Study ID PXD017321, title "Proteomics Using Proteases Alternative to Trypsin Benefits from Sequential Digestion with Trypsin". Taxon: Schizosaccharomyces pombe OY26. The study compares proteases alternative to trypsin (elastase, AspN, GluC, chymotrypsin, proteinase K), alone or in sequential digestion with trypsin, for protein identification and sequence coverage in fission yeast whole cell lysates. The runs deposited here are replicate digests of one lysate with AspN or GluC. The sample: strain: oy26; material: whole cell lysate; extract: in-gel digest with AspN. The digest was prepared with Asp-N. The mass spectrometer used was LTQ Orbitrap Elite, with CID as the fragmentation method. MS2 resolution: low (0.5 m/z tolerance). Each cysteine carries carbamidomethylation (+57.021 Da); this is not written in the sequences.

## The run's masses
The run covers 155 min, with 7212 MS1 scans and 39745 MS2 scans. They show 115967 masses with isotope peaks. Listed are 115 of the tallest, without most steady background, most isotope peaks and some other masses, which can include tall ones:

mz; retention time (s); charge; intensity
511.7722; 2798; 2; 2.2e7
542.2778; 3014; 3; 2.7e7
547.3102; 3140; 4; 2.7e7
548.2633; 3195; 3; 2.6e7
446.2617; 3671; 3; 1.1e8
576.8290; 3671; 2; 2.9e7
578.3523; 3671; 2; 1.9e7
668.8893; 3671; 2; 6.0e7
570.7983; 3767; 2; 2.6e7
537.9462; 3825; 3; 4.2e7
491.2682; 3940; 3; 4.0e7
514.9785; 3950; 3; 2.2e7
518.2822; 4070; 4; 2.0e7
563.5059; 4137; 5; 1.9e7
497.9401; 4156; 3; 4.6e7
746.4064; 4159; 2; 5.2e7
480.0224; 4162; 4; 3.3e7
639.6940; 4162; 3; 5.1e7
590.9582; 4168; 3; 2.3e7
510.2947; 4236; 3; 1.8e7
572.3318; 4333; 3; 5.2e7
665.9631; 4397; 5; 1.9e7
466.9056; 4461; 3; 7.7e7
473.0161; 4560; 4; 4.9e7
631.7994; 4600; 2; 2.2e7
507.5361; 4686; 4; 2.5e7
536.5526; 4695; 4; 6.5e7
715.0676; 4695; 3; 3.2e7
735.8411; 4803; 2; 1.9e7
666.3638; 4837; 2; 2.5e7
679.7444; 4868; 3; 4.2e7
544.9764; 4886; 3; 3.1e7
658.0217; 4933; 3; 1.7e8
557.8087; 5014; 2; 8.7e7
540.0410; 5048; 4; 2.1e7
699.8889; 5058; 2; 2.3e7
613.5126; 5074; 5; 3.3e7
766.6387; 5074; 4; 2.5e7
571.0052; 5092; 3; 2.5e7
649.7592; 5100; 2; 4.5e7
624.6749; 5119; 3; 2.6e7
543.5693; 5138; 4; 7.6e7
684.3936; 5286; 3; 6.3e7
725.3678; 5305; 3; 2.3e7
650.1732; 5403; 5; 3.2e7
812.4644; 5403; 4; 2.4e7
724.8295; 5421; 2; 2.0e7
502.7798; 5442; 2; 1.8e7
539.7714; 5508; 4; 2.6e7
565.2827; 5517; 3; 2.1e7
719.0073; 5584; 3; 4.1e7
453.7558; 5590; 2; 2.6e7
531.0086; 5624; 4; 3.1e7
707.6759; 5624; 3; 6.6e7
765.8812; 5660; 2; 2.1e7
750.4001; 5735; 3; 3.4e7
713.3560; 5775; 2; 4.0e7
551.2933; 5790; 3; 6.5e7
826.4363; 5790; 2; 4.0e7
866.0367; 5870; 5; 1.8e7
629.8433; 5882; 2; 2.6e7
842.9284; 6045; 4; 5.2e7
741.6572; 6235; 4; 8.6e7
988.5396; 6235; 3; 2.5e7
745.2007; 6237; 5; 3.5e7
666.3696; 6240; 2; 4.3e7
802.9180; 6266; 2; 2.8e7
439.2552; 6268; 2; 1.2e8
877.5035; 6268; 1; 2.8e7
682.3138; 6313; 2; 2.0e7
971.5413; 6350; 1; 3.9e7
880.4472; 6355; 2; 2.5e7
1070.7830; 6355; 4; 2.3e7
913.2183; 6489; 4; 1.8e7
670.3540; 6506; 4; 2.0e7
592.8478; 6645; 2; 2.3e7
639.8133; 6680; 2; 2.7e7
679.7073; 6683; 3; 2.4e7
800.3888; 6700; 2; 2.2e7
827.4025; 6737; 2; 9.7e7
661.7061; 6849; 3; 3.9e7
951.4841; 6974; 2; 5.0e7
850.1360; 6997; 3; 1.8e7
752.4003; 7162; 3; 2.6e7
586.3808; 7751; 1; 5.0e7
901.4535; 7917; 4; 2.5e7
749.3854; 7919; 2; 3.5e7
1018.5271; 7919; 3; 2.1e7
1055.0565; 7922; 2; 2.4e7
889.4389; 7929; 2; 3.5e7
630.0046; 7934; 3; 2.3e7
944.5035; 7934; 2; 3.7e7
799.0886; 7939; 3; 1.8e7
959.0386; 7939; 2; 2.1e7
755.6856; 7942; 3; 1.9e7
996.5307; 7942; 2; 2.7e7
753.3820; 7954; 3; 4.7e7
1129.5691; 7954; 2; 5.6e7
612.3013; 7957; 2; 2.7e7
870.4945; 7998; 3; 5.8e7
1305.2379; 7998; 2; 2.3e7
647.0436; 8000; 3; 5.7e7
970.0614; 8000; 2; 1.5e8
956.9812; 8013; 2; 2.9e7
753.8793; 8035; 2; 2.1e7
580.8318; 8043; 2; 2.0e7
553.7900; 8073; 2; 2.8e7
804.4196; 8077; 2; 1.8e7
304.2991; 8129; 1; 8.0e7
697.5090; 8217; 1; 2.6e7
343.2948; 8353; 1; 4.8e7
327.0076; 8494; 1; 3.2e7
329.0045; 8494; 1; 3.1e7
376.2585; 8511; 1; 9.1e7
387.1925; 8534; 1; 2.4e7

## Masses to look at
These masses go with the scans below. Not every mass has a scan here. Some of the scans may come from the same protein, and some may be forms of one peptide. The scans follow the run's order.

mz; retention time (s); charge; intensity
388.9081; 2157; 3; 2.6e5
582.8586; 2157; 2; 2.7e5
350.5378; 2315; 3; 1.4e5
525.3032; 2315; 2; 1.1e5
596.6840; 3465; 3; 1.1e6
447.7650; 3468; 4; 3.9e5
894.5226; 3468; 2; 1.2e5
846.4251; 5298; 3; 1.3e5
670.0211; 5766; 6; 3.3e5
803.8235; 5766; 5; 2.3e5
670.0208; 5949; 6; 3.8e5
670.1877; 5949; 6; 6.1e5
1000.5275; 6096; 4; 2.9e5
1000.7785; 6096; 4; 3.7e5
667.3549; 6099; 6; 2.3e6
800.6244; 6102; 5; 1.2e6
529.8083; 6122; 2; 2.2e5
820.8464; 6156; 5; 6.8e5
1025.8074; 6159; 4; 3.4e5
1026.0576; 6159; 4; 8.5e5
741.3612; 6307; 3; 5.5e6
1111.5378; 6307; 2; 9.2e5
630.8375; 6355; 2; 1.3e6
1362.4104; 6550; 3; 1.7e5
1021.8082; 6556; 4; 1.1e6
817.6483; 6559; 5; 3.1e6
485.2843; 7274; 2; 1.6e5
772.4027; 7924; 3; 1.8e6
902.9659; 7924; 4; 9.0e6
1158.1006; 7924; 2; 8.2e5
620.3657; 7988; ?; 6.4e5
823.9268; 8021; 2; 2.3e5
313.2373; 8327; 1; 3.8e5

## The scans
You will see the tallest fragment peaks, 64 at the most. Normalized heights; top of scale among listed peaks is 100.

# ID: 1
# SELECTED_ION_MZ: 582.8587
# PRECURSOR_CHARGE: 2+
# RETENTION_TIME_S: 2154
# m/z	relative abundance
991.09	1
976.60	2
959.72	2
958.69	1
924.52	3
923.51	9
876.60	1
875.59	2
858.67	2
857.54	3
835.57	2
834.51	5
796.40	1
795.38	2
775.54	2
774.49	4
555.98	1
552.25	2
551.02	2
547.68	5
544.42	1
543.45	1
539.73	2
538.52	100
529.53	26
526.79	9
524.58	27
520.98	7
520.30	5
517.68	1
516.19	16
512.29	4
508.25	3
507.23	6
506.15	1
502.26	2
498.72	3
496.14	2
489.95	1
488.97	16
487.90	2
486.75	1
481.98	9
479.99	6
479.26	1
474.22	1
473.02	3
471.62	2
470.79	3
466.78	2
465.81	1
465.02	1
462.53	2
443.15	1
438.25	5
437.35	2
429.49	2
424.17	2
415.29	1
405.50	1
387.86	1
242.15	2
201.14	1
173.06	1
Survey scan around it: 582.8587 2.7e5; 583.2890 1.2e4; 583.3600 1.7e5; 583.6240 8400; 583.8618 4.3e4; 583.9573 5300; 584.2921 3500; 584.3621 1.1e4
Leading candidate: IKKRTFTTVA
P(correct): 0.99
Protein: Ribosome-associated molecular chaperone sks2 (sks2, Q10284)
Labelled peaks:
  462.53 y_8++
  488.97 b_8++
  520.30 y_5-H2O
  526.79 y_9++
  529.53 b_9-H2O++
  538.52 y_5 or b_9++
  774.49 b_6
  775.54 b_6 isotope
  795.38 y_7
  796.40 y_7 isotope
  857.54 b_7-H2O
  858.67 b_7-H2O isotope
  875.59 b_7
  876.60 b_7 isotope
  923.51 y_8
  924.52 y_8 isotope

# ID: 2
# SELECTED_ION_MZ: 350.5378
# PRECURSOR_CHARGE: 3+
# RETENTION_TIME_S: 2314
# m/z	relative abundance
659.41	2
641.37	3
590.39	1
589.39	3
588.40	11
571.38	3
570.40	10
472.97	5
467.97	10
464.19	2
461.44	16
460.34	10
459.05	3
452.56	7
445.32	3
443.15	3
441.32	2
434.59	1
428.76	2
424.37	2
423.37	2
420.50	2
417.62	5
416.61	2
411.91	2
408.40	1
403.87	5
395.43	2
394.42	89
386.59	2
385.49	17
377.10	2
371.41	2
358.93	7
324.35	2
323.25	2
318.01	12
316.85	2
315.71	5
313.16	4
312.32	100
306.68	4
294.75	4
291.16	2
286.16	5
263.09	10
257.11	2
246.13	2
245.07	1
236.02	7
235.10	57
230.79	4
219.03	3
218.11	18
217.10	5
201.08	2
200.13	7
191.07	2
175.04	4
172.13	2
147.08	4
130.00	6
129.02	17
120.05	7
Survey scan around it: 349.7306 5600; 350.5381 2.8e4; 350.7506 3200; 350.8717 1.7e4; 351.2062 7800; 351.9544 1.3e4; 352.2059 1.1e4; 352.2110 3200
Leading candidate: DFAKKLEAK
P(correct): 0.99
Protein: Ribosome-associated molecular chaperone sks2 (sks2, Q10284)
Labelled peaks:
  120.05 F immonium
  129.02 y_1-H2O
  147.08 y_1
  218.11 y_2
  230.79 y_4++
  235.10 a_2
  263.09 b_2
  294.75 y_5++
  312.32 y_8+++
  358.93 y_6++
  385.49 y_7-H2O++
  394.42 y_7++
  460.34 y_4
  467.97 y_8++
  570.40 y_5-H2O
  571.38 y_5-H2O isotope
  588.40 y_5
  589.39 y_5 isotope

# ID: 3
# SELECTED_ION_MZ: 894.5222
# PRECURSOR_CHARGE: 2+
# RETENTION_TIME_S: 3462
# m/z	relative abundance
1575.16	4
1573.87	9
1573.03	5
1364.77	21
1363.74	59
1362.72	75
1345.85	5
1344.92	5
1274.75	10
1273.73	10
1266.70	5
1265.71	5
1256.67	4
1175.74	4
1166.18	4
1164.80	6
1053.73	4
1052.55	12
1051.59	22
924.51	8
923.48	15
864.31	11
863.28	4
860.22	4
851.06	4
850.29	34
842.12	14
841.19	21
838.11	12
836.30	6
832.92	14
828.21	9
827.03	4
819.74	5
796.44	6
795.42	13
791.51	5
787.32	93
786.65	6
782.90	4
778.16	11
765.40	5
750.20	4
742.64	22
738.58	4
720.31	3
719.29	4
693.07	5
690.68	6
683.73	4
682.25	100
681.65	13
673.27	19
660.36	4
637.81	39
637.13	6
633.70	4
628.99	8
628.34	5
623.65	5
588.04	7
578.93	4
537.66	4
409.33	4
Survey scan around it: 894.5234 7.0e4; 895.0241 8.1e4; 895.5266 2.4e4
Leading candidate: NTPIPTIKKRTFTTVA
P(correct): 0.99
Protein: Ribosome-associated molecular chaperone sks2 (sks2, Q10284)
Labelled peaks:
  409.33 b_4-NH3
  682.25 y_12++
  719.29 b_7-H2O
  738.58 y_13++
  787.32 y_14++
  795.42 y_7
  796.44 y_7 isotope
  850.29 b_15++
  923.48 y_8
  924.51 y_8 isotope
  1051.59 y_9
  1052.55 y_9 isotope
  1164.80 y_10
  1265.71 y_11
  1345.85 y_12-NH3
  1362.72 y_12
  1363.74 y_12 isotope
  1573.03 y_14

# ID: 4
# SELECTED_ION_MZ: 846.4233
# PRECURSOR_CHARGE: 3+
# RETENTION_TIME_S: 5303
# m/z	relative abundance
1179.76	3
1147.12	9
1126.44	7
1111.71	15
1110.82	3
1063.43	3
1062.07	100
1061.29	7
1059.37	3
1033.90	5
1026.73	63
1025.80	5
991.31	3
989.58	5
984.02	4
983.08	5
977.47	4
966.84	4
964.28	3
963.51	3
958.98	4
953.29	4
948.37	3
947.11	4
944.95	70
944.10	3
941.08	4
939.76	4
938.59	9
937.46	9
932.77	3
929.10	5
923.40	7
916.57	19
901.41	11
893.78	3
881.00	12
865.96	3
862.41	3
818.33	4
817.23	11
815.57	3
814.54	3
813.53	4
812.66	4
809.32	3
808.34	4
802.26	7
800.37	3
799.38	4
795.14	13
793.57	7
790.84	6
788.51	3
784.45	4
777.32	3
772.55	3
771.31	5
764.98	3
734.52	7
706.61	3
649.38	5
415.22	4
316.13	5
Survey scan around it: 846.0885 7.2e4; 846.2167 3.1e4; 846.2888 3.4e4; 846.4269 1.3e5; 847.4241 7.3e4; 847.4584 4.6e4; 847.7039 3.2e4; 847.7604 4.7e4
Leading candidate: DEAVAYGAAVQAAVLTNKADSDKTQ[+0.9840]
P(correct): 0.40
Alternative assignments: DEAVAYGAAVQAAVLTN[+0.9840]KADSDKTQ (confidence 0.25)
Protein: Ribosome-associated molecular chaperone sks2 (sks2, Q10284), if the peptide is right
Labelled peaks under the best match:
  316.13 b_3
  415.22 b_4
  649.38 b_6
  777.32 b_8
  881.00 y_17++
  916.57 y_18++
  944.95 y_19++
  1026.73 y_20++
  1062.07 y_21++
  1111.71 y_22++
  1147.12 y_23++

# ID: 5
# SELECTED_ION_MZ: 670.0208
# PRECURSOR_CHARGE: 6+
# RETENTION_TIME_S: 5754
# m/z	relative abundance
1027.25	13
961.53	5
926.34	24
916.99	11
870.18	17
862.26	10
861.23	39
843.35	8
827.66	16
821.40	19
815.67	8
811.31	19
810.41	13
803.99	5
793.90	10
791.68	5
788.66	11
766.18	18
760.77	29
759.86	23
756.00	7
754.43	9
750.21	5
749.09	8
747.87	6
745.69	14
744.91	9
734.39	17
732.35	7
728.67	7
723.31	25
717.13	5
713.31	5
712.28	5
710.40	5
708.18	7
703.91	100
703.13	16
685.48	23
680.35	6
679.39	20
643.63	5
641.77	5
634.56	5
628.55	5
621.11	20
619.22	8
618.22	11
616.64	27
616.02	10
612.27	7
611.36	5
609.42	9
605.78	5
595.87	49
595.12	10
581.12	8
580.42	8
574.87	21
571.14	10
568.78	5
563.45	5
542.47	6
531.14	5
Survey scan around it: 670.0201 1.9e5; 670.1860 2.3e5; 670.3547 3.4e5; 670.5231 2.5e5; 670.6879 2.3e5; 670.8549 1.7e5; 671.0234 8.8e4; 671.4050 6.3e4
Leading candidate: DFAKKLEAKSQLESYISNIETTISEPNVM[+15.9949]MKLKRG
P(correct): 0.55
Alternative assignments: DFAKKLEAKSQLESYISNIETTISEPNVMM[+15.9949]KLKRG (confidence 0.35)
The fragments leave the site open.
Protein: Ribosome-associated molecular chaperone sks2 (sks2, Q10284)
Labelled peaks under the best match:
  732.35 y_6
  744.91 b_13++
  788.66 b_14++
  870.18 b_15++
  1027.25 b_18++

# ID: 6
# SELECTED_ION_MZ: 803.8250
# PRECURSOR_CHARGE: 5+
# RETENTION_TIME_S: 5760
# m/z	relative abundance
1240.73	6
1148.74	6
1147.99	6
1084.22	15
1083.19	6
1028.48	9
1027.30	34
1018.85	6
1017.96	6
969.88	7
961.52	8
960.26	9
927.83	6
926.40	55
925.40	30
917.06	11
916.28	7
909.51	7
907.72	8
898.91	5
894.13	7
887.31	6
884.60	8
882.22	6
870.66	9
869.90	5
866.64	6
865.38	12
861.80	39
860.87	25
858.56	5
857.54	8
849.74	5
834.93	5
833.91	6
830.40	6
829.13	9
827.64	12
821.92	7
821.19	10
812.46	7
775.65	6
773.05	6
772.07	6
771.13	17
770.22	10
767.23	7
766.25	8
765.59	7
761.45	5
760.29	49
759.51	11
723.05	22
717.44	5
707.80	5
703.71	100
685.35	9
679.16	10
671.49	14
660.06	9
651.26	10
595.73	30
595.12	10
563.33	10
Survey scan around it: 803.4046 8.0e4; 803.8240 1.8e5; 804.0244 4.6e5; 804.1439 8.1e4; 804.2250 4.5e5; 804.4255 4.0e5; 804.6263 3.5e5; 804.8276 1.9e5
Leading candidate: DFAKKLEAKSQLESYISNIETTISEPNVMM[+15.9949]KLKRG
P(correct): 0.45
Alternative assignments: DFAKKLEAKSQLESYISNIETTISEPNVM[+15.9949]MKLKRG (confidence 0.40)
The fragments leave the site open.
Protein: Ribosome-associated molecular chaperone sks2 (sks2, Q10284)
Labelled peaks under the best match:
  660.06 y_11++
  685.35 b_6-H2O or b_18+++
  703.71 y_12++ or b_6
  723.05 b_19+++
  925.40 y_16++
  926.40 b_16++
  1027.30 b_18++

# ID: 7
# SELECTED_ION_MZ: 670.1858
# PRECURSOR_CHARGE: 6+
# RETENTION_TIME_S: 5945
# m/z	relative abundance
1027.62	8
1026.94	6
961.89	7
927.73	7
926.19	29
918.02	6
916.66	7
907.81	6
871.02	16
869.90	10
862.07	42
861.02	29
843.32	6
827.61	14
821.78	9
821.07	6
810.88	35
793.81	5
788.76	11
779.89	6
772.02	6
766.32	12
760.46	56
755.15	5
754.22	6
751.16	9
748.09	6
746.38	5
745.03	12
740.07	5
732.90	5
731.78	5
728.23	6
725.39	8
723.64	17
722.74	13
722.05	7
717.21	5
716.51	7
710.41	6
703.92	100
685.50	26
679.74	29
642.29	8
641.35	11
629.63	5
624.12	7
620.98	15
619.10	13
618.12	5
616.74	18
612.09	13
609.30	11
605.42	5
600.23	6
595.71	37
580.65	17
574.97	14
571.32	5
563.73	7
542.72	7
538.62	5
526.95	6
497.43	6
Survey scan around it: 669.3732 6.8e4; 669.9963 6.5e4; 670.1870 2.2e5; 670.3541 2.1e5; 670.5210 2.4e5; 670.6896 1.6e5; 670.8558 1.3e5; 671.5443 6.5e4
Leading candidate: DFAKKLEAKSQLESYISNIETTISEPN[+0.9840]VMM[+15.9949]KLKRG
P(correct): 0.40
Alternative assignments: DFAKKLEAKSQLESYISNIETTISEPN[+0.9840]VM[+15.9949]MKLKRG (confidence 0.35)
The fragments leave the site open.
Protein: Ribosome-associated molecular chaperone sks2 (sks2, Q10284), if the peptide is right
Labelled peaks under the best match:
  595.71 y_10++
  703.92 y_12++
  722.74 y_19+++ or b_19+++
  745.03 b_13++
  760.46 y_20+++ or y_13++
  788.76 b_14++
  810.88 y_14++
  869.90 b_15++
  871.02 b_23+++
  926.19 y_16++

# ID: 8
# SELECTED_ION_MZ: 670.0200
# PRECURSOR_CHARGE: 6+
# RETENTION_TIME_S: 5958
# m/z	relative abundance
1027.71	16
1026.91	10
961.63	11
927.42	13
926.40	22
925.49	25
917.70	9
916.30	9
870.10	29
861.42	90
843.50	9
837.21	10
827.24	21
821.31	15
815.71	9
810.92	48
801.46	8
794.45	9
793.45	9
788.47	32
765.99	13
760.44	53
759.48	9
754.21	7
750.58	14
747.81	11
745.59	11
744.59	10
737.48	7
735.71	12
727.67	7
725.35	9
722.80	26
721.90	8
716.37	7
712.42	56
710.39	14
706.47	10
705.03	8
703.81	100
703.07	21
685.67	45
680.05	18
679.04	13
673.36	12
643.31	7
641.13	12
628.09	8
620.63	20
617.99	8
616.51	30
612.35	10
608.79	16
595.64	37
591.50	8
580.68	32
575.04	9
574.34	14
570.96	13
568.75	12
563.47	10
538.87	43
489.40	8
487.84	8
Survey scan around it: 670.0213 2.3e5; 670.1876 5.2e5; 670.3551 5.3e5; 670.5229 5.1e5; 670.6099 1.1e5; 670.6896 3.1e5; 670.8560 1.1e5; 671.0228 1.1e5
Leading candidate: DFAKKLEAKSQLESYISNIETTISEPNVMM[+15.9949]KLKRG
P(correct): 0.45
Alternative assignments: DFAKKLEAKSQLESYISNIETTISEPNVM[+15.9949]MKLKRG (confidence 0.45)
The fragments leave the site open.
Protein: Ribosome-associated molecular chaperone sks2 (sks2, Q10284)
Labelled peaks under the best match:
  595.64 y_10++
  788.47 b_14++
  861.42 y_7-H2O or y_15++
  870.10 b_15++

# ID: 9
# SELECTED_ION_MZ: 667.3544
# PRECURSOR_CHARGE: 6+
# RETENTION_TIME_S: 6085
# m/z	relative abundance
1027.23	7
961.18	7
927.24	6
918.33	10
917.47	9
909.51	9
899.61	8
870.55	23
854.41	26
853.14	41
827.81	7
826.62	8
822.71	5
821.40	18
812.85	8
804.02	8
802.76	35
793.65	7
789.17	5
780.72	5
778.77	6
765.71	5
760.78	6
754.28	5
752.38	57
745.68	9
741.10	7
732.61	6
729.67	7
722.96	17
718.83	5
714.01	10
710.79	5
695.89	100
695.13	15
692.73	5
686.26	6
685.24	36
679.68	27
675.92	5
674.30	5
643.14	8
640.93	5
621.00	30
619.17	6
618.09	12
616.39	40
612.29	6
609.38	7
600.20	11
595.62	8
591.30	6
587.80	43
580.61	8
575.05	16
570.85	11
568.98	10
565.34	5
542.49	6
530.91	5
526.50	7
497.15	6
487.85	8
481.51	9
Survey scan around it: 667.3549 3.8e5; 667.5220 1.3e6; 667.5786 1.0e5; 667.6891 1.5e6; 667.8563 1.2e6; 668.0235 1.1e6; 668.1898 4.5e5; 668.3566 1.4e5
Leading candidate: DFAKKLEAKSQLESYISNIETTISEPNVMMKLKRG
P(correct): 0.90
Protein: Ribosome-associated molecular chaperone sks2 (sks2, Q10284)
Labelled peaks:
  685.24 b_18+++
  722.96 b_19+++
  802.76 y_14++ or y_21-H2O+++
  853.14 y_15++
  917.47 y_16++ or b_16-H2O++

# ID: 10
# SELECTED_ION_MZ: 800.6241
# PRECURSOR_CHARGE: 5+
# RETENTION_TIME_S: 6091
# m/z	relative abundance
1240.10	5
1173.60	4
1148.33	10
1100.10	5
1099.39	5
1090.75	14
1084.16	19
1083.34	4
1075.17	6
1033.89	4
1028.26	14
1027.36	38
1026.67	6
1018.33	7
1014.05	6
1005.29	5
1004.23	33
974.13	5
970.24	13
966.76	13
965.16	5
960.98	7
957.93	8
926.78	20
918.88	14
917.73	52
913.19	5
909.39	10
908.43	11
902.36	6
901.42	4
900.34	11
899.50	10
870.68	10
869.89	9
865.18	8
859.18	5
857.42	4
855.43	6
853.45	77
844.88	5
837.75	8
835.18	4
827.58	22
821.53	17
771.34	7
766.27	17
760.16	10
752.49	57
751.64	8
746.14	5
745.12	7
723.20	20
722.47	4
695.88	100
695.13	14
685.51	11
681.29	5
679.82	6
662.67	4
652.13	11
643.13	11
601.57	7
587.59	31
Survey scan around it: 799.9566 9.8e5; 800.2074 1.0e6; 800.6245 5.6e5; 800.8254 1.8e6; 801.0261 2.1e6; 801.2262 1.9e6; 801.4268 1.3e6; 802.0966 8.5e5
Leading candidate: DFAKKLEAKSQLESYISNIETTISEPNVMMKLKRG
P(correct): 0.90
Protein: Ribosome-associated molecular chaperone sks2 (sks2, Q10284)
Labelled peaks:
  587.59 y_10++
  601.57 y_5
  652.13 y_11++
  685.51 b_6-H2O or b_18+++
  853.45 y_15++
  869.89 b_15++
  917.73 y_16++ or b_16-H2O++
  926.78 b_16++
  970.24 b_17++
  974.13 y_17++
  1027.36 b_18++
  1148.33 b_20++
  1173.60 y_10

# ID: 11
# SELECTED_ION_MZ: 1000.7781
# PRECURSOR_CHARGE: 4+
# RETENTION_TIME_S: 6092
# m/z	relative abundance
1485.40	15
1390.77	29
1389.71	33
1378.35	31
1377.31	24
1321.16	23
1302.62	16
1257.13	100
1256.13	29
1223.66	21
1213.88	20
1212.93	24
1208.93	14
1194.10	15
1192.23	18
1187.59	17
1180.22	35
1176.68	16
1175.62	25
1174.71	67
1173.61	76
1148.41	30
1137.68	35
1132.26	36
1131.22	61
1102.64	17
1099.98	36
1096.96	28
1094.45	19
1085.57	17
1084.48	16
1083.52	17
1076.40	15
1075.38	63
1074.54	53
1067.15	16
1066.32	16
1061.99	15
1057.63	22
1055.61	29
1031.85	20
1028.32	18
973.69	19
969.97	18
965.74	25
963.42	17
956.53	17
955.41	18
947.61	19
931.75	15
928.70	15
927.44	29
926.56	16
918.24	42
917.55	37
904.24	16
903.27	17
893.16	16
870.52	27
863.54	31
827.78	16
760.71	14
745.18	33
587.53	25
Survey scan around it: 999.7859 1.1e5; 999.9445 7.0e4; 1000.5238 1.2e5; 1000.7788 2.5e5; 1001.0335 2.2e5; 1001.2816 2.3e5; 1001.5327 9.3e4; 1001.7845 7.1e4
Leading candidate: DFAKKLEAKSQLESYISNIETTISEPNVMMKLKRG with an M+1 precursor
P(correct): 0.85
Protein: Ribosome-associated molecular chaperone sks2 (sks2, Q10284)
Labelled peaks:
  587.53 y_10++
  745.18 b_13++
  863.54 y_7
  926.56 b_16++
  969.97 b_17++
  1074.54 y_19++
  1083.52 b_19++
  1099.98 y_29+++
  1131.22 y_20++
  1137.68 y_30+++
  1148.41 b_20++
  1173.61 y_10
  1174.71 y_10 isotope
  1180.22 y_31+++
  1212.93 y_21++
  1256.13 y_22++
  1302.62 y_11
  1321.16 y_23++
  1377.31 y_24++
  1389.71 y_12
  1390.77 y_12 isotope

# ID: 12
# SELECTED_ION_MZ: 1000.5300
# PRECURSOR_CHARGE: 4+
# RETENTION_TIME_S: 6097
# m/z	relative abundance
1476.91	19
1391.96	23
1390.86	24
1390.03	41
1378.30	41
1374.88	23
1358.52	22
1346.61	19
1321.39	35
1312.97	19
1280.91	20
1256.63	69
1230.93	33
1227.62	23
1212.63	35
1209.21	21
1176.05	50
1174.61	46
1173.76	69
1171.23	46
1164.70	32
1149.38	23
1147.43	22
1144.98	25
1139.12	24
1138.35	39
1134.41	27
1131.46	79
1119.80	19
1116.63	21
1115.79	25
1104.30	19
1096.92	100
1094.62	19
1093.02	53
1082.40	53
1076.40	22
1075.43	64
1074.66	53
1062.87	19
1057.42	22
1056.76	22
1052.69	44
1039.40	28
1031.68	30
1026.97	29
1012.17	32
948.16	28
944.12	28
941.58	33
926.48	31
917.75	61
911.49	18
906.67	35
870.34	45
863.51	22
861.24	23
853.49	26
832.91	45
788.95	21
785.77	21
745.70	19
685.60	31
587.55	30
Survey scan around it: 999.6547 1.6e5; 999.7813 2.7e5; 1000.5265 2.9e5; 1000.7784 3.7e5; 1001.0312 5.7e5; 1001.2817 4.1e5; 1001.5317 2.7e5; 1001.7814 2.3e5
Leading candidate: DFAKKLEAKSQLESYISNIETTISEPNVMMKLKRG
P(correct): 0.90
Protein: Ribosome-associated molecular chaperone sks2 (sks2, Q10284)
Labelled peaks:
  863.51 y_7
  870.34 b_15++
  1074.66 y_19++
  1131.46 y_20++
  1173.76 y_10
  1174.61 y_10 isotope
  1212.63 y_21++
  1256.63 y_22++
  1390.03 y_12
  1390.86 y_12 isotope

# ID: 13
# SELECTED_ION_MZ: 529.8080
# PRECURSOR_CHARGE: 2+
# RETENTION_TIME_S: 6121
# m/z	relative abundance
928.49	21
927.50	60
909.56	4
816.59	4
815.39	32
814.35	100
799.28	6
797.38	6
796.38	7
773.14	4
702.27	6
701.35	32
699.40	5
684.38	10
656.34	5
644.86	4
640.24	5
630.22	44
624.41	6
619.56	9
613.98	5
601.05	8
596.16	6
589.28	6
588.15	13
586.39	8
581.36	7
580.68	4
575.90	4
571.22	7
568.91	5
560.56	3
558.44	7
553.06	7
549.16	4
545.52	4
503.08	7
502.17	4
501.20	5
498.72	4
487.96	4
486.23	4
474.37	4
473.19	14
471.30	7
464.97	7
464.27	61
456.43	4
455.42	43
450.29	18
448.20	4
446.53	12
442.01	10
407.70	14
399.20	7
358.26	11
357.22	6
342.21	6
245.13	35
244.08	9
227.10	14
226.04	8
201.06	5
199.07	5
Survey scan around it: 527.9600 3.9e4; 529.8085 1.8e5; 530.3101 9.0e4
Leading candidate: DKTQDLLLL
P(correct): 0.99
Protein: Ribosome-associated molecular chaperone sks2 (sks2, Q10284)
Labelled peaks:
  226.04 b_2-H2O
  227.10 b_2-NH3 or y_2-H2O
  244.08 b_2
  245.13 y_2
  358.26 y_3
  407.70 b_7++
  464.27 b_8++
  471.30 y_4
  473.19 b_4
  474.37 b_4 isotope
  571.22 b_5-NH3
  586.39 y_5
  588.15 b_5
  589.28 b_5 isotope
  701.35 b_6
  702.27 b_6 isotope
  796.38 b_7-H2O
  814.35 b_7
  909.56 b_8-H2O
  927.50 b_8
  928.49 b_8 isotope

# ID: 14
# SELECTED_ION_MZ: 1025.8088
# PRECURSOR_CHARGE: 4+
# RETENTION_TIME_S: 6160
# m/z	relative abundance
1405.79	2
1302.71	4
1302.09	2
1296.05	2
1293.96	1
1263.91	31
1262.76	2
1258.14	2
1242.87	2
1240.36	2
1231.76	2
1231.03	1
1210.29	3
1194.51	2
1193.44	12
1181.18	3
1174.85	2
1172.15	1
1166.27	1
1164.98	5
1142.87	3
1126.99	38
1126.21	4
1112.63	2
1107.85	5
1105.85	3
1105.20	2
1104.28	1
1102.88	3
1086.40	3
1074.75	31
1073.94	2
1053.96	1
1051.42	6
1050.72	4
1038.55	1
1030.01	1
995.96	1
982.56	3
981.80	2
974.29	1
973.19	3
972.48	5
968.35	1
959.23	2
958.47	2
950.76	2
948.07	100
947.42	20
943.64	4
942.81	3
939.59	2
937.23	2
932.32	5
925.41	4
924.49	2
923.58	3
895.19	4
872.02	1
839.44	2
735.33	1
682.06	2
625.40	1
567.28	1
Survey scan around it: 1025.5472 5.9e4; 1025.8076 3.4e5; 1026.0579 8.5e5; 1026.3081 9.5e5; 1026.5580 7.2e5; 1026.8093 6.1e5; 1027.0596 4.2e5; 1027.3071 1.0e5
Leading candidate: DVVPLSLGVAM[+15.9949]EGNVFGVVCPRNTPIPTIKKRTFTTVA
P(correct): 0.90
Protein: Ribosome-associated molecular chaperone sks2 (sks2, Q10284)
Labelled peaks:
  1193.44 y_33+++

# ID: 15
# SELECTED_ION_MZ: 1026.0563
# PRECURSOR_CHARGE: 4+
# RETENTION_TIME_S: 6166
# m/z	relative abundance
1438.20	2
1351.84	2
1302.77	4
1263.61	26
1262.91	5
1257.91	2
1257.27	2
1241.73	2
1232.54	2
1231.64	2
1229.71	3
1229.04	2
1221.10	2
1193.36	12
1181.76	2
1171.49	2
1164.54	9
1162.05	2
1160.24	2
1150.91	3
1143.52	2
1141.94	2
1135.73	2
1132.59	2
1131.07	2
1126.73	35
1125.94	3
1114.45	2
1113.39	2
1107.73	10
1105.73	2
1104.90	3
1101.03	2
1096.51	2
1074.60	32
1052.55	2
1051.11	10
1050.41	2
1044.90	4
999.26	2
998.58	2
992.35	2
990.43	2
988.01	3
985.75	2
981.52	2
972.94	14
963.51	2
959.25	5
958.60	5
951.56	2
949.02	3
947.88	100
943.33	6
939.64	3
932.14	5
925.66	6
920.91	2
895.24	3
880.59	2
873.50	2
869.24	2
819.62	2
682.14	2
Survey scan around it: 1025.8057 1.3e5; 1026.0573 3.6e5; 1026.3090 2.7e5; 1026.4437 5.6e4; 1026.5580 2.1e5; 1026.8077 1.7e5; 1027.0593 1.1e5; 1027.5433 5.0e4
Leading candidate: DVVPLSLGVAM[+15.9949]EGNVFGVVCPRNTPIPTIKKRTFTTVA with an M+1 precursor
P(correct): 0.75
Alternative assignments: DVVPLSLGVAM[+15.9949]EGNVFGVVCPRN[+0.9840]TPIPTIKKRTFTTVA (confidence 0.05)
The extra dalton could be deamidation or an isotope peak.
Protein: Ribosome-associated molecular chaperone sks2 (sks2, Q10284), if the peptide is right
Labelled peaks under the best match:
  972.94 y_17++
  1074.60 y_29+++
  1101.03 y_19++
  1107.73 y_30+++
  1126.73 y_31+++
  1150.91 y_20++
  1164.54 y_10
  1193.36 y_33+++

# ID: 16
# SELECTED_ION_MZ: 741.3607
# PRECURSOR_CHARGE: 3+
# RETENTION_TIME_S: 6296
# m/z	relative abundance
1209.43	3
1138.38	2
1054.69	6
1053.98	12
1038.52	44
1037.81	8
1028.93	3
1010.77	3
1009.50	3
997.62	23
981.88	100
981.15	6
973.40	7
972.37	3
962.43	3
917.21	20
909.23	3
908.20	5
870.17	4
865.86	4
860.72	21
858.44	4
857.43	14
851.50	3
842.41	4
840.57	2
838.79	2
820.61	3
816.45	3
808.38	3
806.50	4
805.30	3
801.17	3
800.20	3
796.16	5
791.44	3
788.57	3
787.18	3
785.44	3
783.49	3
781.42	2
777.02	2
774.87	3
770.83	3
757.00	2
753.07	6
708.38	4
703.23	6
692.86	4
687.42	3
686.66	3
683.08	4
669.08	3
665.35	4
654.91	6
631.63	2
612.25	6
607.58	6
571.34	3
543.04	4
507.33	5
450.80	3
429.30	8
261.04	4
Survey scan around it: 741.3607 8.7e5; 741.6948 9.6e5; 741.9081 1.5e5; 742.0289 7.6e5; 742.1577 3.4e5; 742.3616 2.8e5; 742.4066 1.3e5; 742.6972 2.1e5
Leading candidate: DKSKIEAQLAECMSQLELE
P(correct): 0.99
Protein: Ribosome-associated molecular chaperone sks2 (sks2, Q10284)
Labelled peaks:
  261.04 y_2
  507.33 b_9++
  860.72 b_15++
  917.21 b_16++
  981.88 b_17++
  1009.50 y_8
  1053.98 y_18++
  1138.38 y_9
  1209.43 y_10

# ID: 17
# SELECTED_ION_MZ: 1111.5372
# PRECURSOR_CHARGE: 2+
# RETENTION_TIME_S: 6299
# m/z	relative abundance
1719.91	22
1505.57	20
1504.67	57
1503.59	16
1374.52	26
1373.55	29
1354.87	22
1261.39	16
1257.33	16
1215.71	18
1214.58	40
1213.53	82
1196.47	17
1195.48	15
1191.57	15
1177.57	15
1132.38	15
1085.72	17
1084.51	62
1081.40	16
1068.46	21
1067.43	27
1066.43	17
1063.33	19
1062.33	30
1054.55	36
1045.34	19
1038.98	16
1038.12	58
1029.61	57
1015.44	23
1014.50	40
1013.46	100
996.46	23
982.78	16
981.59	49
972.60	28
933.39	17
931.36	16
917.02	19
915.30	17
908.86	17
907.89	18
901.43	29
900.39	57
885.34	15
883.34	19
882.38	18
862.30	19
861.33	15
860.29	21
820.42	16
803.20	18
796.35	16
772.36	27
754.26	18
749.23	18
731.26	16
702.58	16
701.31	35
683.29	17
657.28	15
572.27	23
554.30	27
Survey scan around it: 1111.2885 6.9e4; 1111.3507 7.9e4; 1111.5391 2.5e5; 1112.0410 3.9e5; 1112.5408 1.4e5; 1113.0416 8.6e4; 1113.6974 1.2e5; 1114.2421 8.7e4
Same neutral mass as scan 16, in a different charge state and at about the same time. Recurring here: that scan's b_15++, b_16++ and b_17++.
Leading candidate: DKSKIEAQLAECMSQLELE
P(correct): 0.99
Protein: Ribosome-associated molecular chaperone sks2 (sks2, Q10284)
Labelled peaks:
  554.30 b_5-H2O
  572.27 b_5
  683.29 b_6-H2O
  701.31 b_6
  754.26 b_7-H2O
  772.36 b_7
  796.35 b_14++
  860.29 b_15++
  882.38 b_8-H2O
  883.34 b_8-NH3
  900.39 b_8
  901.43 b_8 isotope
  917.02 b_16++
  981.59 b_17++
  996.46 b_9-NH3
  1013.46 b_9
  1014.50 b_9 isotope
  1038.12 b_18++
  1066.43 b_10-H2O
  1067.43 b_10-NH3
  1068.46 b_10-NH3 isotope
  1084.51 b_10
  1195.48 b_11-H2O
  1196.47 b_11-NH3
  1213.53 b_11
  1214.58 b_11 isotope
  1373.55 b_12
  1374.52 b_12 isotope
  1503.59 y_13-H2O
  1504.67 b_13
  1505.57 b_13 isotope

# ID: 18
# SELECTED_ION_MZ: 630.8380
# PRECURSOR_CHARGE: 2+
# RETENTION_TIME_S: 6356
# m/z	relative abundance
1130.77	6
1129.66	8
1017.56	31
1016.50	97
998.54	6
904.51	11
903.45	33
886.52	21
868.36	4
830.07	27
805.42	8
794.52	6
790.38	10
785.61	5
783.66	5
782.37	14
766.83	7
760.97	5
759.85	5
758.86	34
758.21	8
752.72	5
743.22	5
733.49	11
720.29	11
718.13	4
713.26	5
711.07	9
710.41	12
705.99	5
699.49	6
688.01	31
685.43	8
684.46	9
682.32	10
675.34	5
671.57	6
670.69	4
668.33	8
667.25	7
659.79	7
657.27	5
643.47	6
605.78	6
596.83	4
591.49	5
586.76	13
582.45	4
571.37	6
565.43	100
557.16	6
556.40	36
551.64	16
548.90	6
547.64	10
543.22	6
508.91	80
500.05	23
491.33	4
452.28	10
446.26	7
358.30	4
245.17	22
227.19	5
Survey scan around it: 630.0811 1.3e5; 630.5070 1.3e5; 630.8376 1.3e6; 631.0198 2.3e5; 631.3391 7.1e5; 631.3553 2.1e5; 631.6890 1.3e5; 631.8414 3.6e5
Relative to scan 13, this peptide measures about 202.06 Da heavier. Recurring here: that scan's y_2 and y_3. Shifted by that mass: that scan's b_2 to 446.26 (b_4 here), b_4 to 675.34 (b_6 here), b_5 to 790.38 (b_7 here), b_6 to 903.45 (b_8 here), b_7 to 1016.50 (b_9 here).
Leading candidate: DSDKTQDLLLL
P(correct): 0.99
Protein: Ribosome-associated molecular chaperone sks2 (sks2, Q10284)
Labelled peaks:
  227.19 y_2-H2O
  245.17 y_2
  358.30 y_3
  446.26 b_4
  452.28 b_8++
  508.91 b_9++
  565.43 b_10++
  657.27 b_6-H2O
  675.34 b_6
  790.38 b_7
  886.52 b_8-NH3
  903.45 b_8
  904.51 b_8 isotope
  998.54 b_9-H2O
  1016.50 b_9
  1017.56 b_9 isotope
  1129.66 b_10
  1130.77 b_10 isotope

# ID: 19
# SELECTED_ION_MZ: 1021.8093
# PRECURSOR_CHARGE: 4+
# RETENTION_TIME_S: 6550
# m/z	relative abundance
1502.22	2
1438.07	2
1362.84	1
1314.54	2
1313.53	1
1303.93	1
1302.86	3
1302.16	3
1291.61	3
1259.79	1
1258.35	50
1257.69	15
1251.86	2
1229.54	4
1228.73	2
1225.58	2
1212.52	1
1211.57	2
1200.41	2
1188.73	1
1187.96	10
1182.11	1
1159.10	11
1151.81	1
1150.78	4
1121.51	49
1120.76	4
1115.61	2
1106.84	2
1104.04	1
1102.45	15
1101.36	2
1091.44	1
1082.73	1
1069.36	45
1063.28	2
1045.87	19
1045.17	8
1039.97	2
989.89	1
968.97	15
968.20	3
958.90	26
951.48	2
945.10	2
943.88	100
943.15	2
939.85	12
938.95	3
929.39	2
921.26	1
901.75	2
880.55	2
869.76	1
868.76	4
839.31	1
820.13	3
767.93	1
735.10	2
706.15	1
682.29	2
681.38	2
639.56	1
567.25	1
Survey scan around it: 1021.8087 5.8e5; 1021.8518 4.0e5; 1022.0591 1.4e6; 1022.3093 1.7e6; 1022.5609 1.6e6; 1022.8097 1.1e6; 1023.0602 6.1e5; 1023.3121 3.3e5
Leading candidate: DVVPLSLGVAMEGNVFGVVCPRNTPIPTIKKRTFTTVA
P(correct): 0.98
Protein: Ribosome-associated molecular chaperone sks2 (sks2, Q10284)
Labelled peaks:
  868.76 y_23+++
  880.55 b_9
  939.85 y_25+++
  951.48 b_10
  958.90 y_26+++
  1069.36 y_29+++
  1101.36 y_19++
  1150.78 y_20++
  1159.10 y_32+++
  1187.96 y_33+++
  1200.41 y_21++
  1225.58 y_34+++
  1228.73 y_22++
  1257.69 y_35+++
  1302.16 y_23++

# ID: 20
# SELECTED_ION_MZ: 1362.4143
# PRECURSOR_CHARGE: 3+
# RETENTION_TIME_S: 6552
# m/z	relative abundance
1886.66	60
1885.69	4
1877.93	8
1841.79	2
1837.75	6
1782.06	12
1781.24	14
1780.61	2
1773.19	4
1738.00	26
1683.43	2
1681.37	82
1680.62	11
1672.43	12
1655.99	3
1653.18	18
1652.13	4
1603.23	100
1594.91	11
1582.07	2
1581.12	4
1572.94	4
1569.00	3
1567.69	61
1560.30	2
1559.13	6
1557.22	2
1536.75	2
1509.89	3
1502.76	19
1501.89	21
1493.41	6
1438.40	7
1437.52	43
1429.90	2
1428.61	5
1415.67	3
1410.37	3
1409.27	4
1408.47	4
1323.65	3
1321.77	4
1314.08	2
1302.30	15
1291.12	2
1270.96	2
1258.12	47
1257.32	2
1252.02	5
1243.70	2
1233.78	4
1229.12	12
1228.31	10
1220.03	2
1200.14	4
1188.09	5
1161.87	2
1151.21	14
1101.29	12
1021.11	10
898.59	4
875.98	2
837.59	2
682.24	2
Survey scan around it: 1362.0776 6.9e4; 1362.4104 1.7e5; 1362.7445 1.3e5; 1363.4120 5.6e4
Leading candidate: DVVPLSLGVAMEGNVFGVVCPRN[+0.9840]TPIPTIKKRTFTTVA
P(correct): 0.45
Alternative assignments: DVVPLSLGVAMEGN[+0.9840]VFGVVCPRNTPIPTIKKRTFTTVA (confidence 0.45)
Protein: Ribosome-associated molecular chaperone sks2 (sks2, Q10284)
Labelled peaks under the best match:
  837.59 y_15++
  1151.21 y_20++
  1188.09 y_33+++
  1229.12 y_22++
  1257.32 b_24++
  1258.12 y_35+++
  1409.27 y_25++
  1437.52 y_26++
  1493.41 y_27-H2O++
  1567.69 y_28++
  1572.94 y_14
  1603.23 y_29++
  1653.18 y_30++
  1655.99 y_15-H2O
  1672.43 y_31-H2O++
  1681.37 y_31++
  1738.00 y_32++
  1781.24 y_33++
  1886.66 y_35++

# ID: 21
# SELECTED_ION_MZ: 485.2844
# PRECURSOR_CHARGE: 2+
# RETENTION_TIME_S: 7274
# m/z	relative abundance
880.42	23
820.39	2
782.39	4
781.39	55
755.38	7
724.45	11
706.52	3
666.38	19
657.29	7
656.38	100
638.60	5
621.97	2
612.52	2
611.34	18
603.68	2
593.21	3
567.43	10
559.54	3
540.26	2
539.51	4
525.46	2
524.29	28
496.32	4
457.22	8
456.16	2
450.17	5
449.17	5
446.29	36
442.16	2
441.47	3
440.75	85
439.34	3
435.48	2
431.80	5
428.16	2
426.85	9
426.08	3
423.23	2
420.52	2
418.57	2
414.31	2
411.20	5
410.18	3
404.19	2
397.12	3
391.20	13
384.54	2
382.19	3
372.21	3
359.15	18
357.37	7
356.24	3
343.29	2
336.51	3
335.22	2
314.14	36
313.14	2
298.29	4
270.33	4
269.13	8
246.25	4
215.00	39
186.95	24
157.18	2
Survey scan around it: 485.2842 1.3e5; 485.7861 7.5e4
Leading candidate: DVVPLSLGVA
P(correct): 0.99
Protein: Ribosome-associated molecular chaperone sks2 (sks2, Q10284)
Labelled peaks:
  186.95 a_2
  215.00 b_2
  246.25 y_3
  314.14 b_3
  359.15 y_4
  411.20 b_4
  428.16 y_5-H2O
  446.29 y_5
  496.32 a_5
  524.29 b_5
  525.46 b_5 isotope
  593.21 b_6-H2O
  611.34 b_6
  612.52 b_6 isotope
  656.38 y_7
  657.29 y_7 isotope
  724.45 b_7
  755.38 y_8
  781.39 b_8
  782.39 b_8 isotope
  880.42 b_9

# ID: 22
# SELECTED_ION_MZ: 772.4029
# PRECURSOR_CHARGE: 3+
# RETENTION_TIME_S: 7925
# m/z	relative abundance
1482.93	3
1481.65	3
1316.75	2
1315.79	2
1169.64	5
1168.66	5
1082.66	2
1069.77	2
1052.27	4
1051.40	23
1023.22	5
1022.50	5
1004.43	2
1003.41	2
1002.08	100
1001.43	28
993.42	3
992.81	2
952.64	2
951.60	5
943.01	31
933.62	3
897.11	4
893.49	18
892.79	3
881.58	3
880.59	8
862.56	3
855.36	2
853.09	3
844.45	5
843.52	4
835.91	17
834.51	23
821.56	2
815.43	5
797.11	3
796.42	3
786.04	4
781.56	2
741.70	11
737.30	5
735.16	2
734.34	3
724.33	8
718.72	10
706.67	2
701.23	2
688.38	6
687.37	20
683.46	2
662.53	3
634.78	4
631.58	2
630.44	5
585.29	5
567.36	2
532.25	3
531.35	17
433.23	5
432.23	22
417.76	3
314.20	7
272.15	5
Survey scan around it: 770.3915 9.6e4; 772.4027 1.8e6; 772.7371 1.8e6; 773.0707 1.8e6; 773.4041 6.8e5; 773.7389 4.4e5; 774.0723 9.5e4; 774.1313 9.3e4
Relative to scan 21, this peptide measures about 1345.63 Da heavier. Recurring here: scan 21's b_3, b_7, b_8 and b_9.
Leading candidate: DVVPLSLGVAMEGNVFGVVCPR
P(correct): 0.99
Protein: Ribosome-associated molecular chaperone sks2 (sks2, Q10284)
Labelled peaks:
  272.15 y_2
  314.20 b_3
  417.76 y_7++
  432.23 y_3
  433.23 y_3 isotope
  531.35 y_4
  532.25 y_4 isotope
  630.44 y_5
  631.58 y_5 isotope
  634.78 b_13++
  687.37 y_6
  688.38 y_6 isotope
  718.72 y_13++
  724.33 b_7
  741.70 b_15++
  781.56 b_8
  796.42 y_15++
  834.51 y_7
  843.52 b_17++
  853.09 y_16++
  862.56 b_9-H2O
  880.59 b_9
  881.58 b_9 isotope
  951.60 b_10
  952.64 b_10 isotope
  1001.43 y_19++
  1022.50 b_20++
  1051.40 y_20++
  1082.66 b_11

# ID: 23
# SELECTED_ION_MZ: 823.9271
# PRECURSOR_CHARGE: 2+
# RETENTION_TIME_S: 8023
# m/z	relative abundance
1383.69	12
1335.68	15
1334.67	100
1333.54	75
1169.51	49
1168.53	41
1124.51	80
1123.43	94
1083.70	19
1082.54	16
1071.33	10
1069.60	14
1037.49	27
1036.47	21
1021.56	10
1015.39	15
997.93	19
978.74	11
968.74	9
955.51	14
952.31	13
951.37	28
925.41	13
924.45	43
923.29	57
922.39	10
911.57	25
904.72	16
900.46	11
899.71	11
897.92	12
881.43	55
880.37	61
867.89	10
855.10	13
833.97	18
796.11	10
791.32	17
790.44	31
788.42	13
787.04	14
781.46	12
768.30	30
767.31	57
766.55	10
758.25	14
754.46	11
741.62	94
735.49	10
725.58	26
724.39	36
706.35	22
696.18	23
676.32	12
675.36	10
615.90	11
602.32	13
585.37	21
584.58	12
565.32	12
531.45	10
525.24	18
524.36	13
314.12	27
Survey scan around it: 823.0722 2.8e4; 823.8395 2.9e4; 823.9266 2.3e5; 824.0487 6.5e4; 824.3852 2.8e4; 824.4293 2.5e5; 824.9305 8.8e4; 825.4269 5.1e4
Against scan 22, this peptide measures about 668.35 Da lighter. The peaks in common include that scan's b_3, b_7, b_8, b_9, b_10 and b_11.
Leading candidate: DVVPLSLGVAMEGNVF
P(correct): 0.99
Protein: Ribosome-associated molecular chaperone sks2 (sks2, Q10284)
Labelled peaks:
  314.12 b_3
  696.18 y_6
  706.35 b_7-H2O
  724.39 b_7
  767.31 y_7
  768.30 y_7 isotope
  781.46 b_8
  880.37 b_9
  923.29 y_9
  924.45 y_9 isotope
  951.37 b_10
  952.31 b_10 isotope
  1036.47 y_10
  1082.54 b_11
  1123.43 y_11
  1124.51 y_11 isotope
  1333.54 y_13

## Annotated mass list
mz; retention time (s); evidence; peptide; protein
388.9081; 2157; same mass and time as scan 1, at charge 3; IKKRTFTTVA; sks2
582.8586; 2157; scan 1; IKKRTFTTVA; sks2
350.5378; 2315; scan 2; DFAKKLEAK; sks2
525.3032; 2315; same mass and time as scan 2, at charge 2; DFAKKLEAK; sks2
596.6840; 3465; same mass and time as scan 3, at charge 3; NTPIPTIKKRTFTTVA; sks2
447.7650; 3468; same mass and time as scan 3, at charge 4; NTPIPTIKKRTFTTVA; sks2
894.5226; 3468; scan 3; NTPIPTIKKRTFTTVA; sks2
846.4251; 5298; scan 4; DEAVAYGAAVQAAVLTNKADSDKTQ[+0.9840] (only a guess); sks2, if the peptide is right
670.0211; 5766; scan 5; DFAKKLEAKSQLESYISNIETTISEPNVM[+15.9949]MKLKRG (site uncertain); sks2
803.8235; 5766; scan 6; DFAKKLEAKSQLESYISNIETTISEPNVMM[+15.9949]KLKRG (site uncertain); sks2
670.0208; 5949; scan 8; DFAKKLEAKSQLESYISNIETTISEPNVMM[+15.9949]KLKRG (site uncertain); sks2
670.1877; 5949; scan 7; DFAKKLEAKSQLESYISNIETTISEPN[+0.9840]VMM[+15.9949]KLKRG (only a guess); sks2, if the peptide is right
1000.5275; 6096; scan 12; DFAKKLEAKSQLESYISNIETTISEPNVMMKLKRG; sks2
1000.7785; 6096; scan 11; DFAKKLEAKSQLESYISNIETTISEPNVMMKLKRG with an M+1 precursor; sks2
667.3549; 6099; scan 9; DFAKKLEAKSQLESYISNIETTISEPNVMMKLKRG; sks2
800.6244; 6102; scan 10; DFAKKLEAKSQLESYISNIETTISEPNVMMKLKRG; sks2
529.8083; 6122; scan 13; DKTQDLLLL; sks2
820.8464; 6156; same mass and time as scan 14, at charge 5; DVVPLSLGVAM[+15.9949]EGNVFGVVCPRNTPIPTIKKRTFTTVA; sks2
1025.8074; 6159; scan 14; DVVPLSLGVAM[+15.9949]EGNVFGVVCPRNTPIPTIKKRTFTTVA; sks2
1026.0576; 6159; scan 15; DVVPLSLGVAM[+15.9949]EGNVFGVVCPRNTPIPTIKKRTFTTVA with an M+1 precursor (uncertain); sks2, if the peptide is right
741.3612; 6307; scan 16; DKSKIEAQLAECMSQLELE; sks2
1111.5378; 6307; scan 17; DKSKIEAQLAECMSQLELE; sks2
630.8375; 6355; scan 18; DSDKTQDLLLL; sks2
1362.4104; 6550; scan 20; DVVPLSLGVAMEGNVFGVVCPRN[+0.9840]TPIPTIKKRTFTTVA (uncertain); sks2
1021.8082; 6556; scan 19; DVVPLSLGVAMEGNVFGVVCPRNTPIPTIKKRTFTTVA; sks2
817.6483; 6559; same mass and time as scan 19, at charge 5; DVVPLSLGVAMEGNVFGVVCPRNTPIPTIKKRTFTTVA; sks2
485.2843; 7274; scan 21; DVVPLSLGVA; sks2
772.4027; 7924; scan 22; DVVPLSLGVAMEGNVFGVVCPR; sks2
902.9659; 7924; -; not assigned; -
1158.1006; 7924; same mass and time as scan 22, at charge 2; DVVPLSLGVAMEGNVFGVVCPR; sks2
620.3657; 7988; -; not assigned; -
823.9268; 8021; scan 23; DVVPLSLGVAMEGNVF; sks2
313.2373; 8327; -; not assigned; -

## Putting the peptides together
- Scans 1, 2, 3, 5, 6, 8, 9, 10, 11, 12, 13, 14, 16, 17, 18, 19, 20, 21, 22 and 23: 11 peptides of Ribosome-associated molecular chaperone sks2 (sks2, Q10284). These scans cover residues 387-435 and 534-587 of its 613 residues. Scans 4, 7 and 15 may belong here too.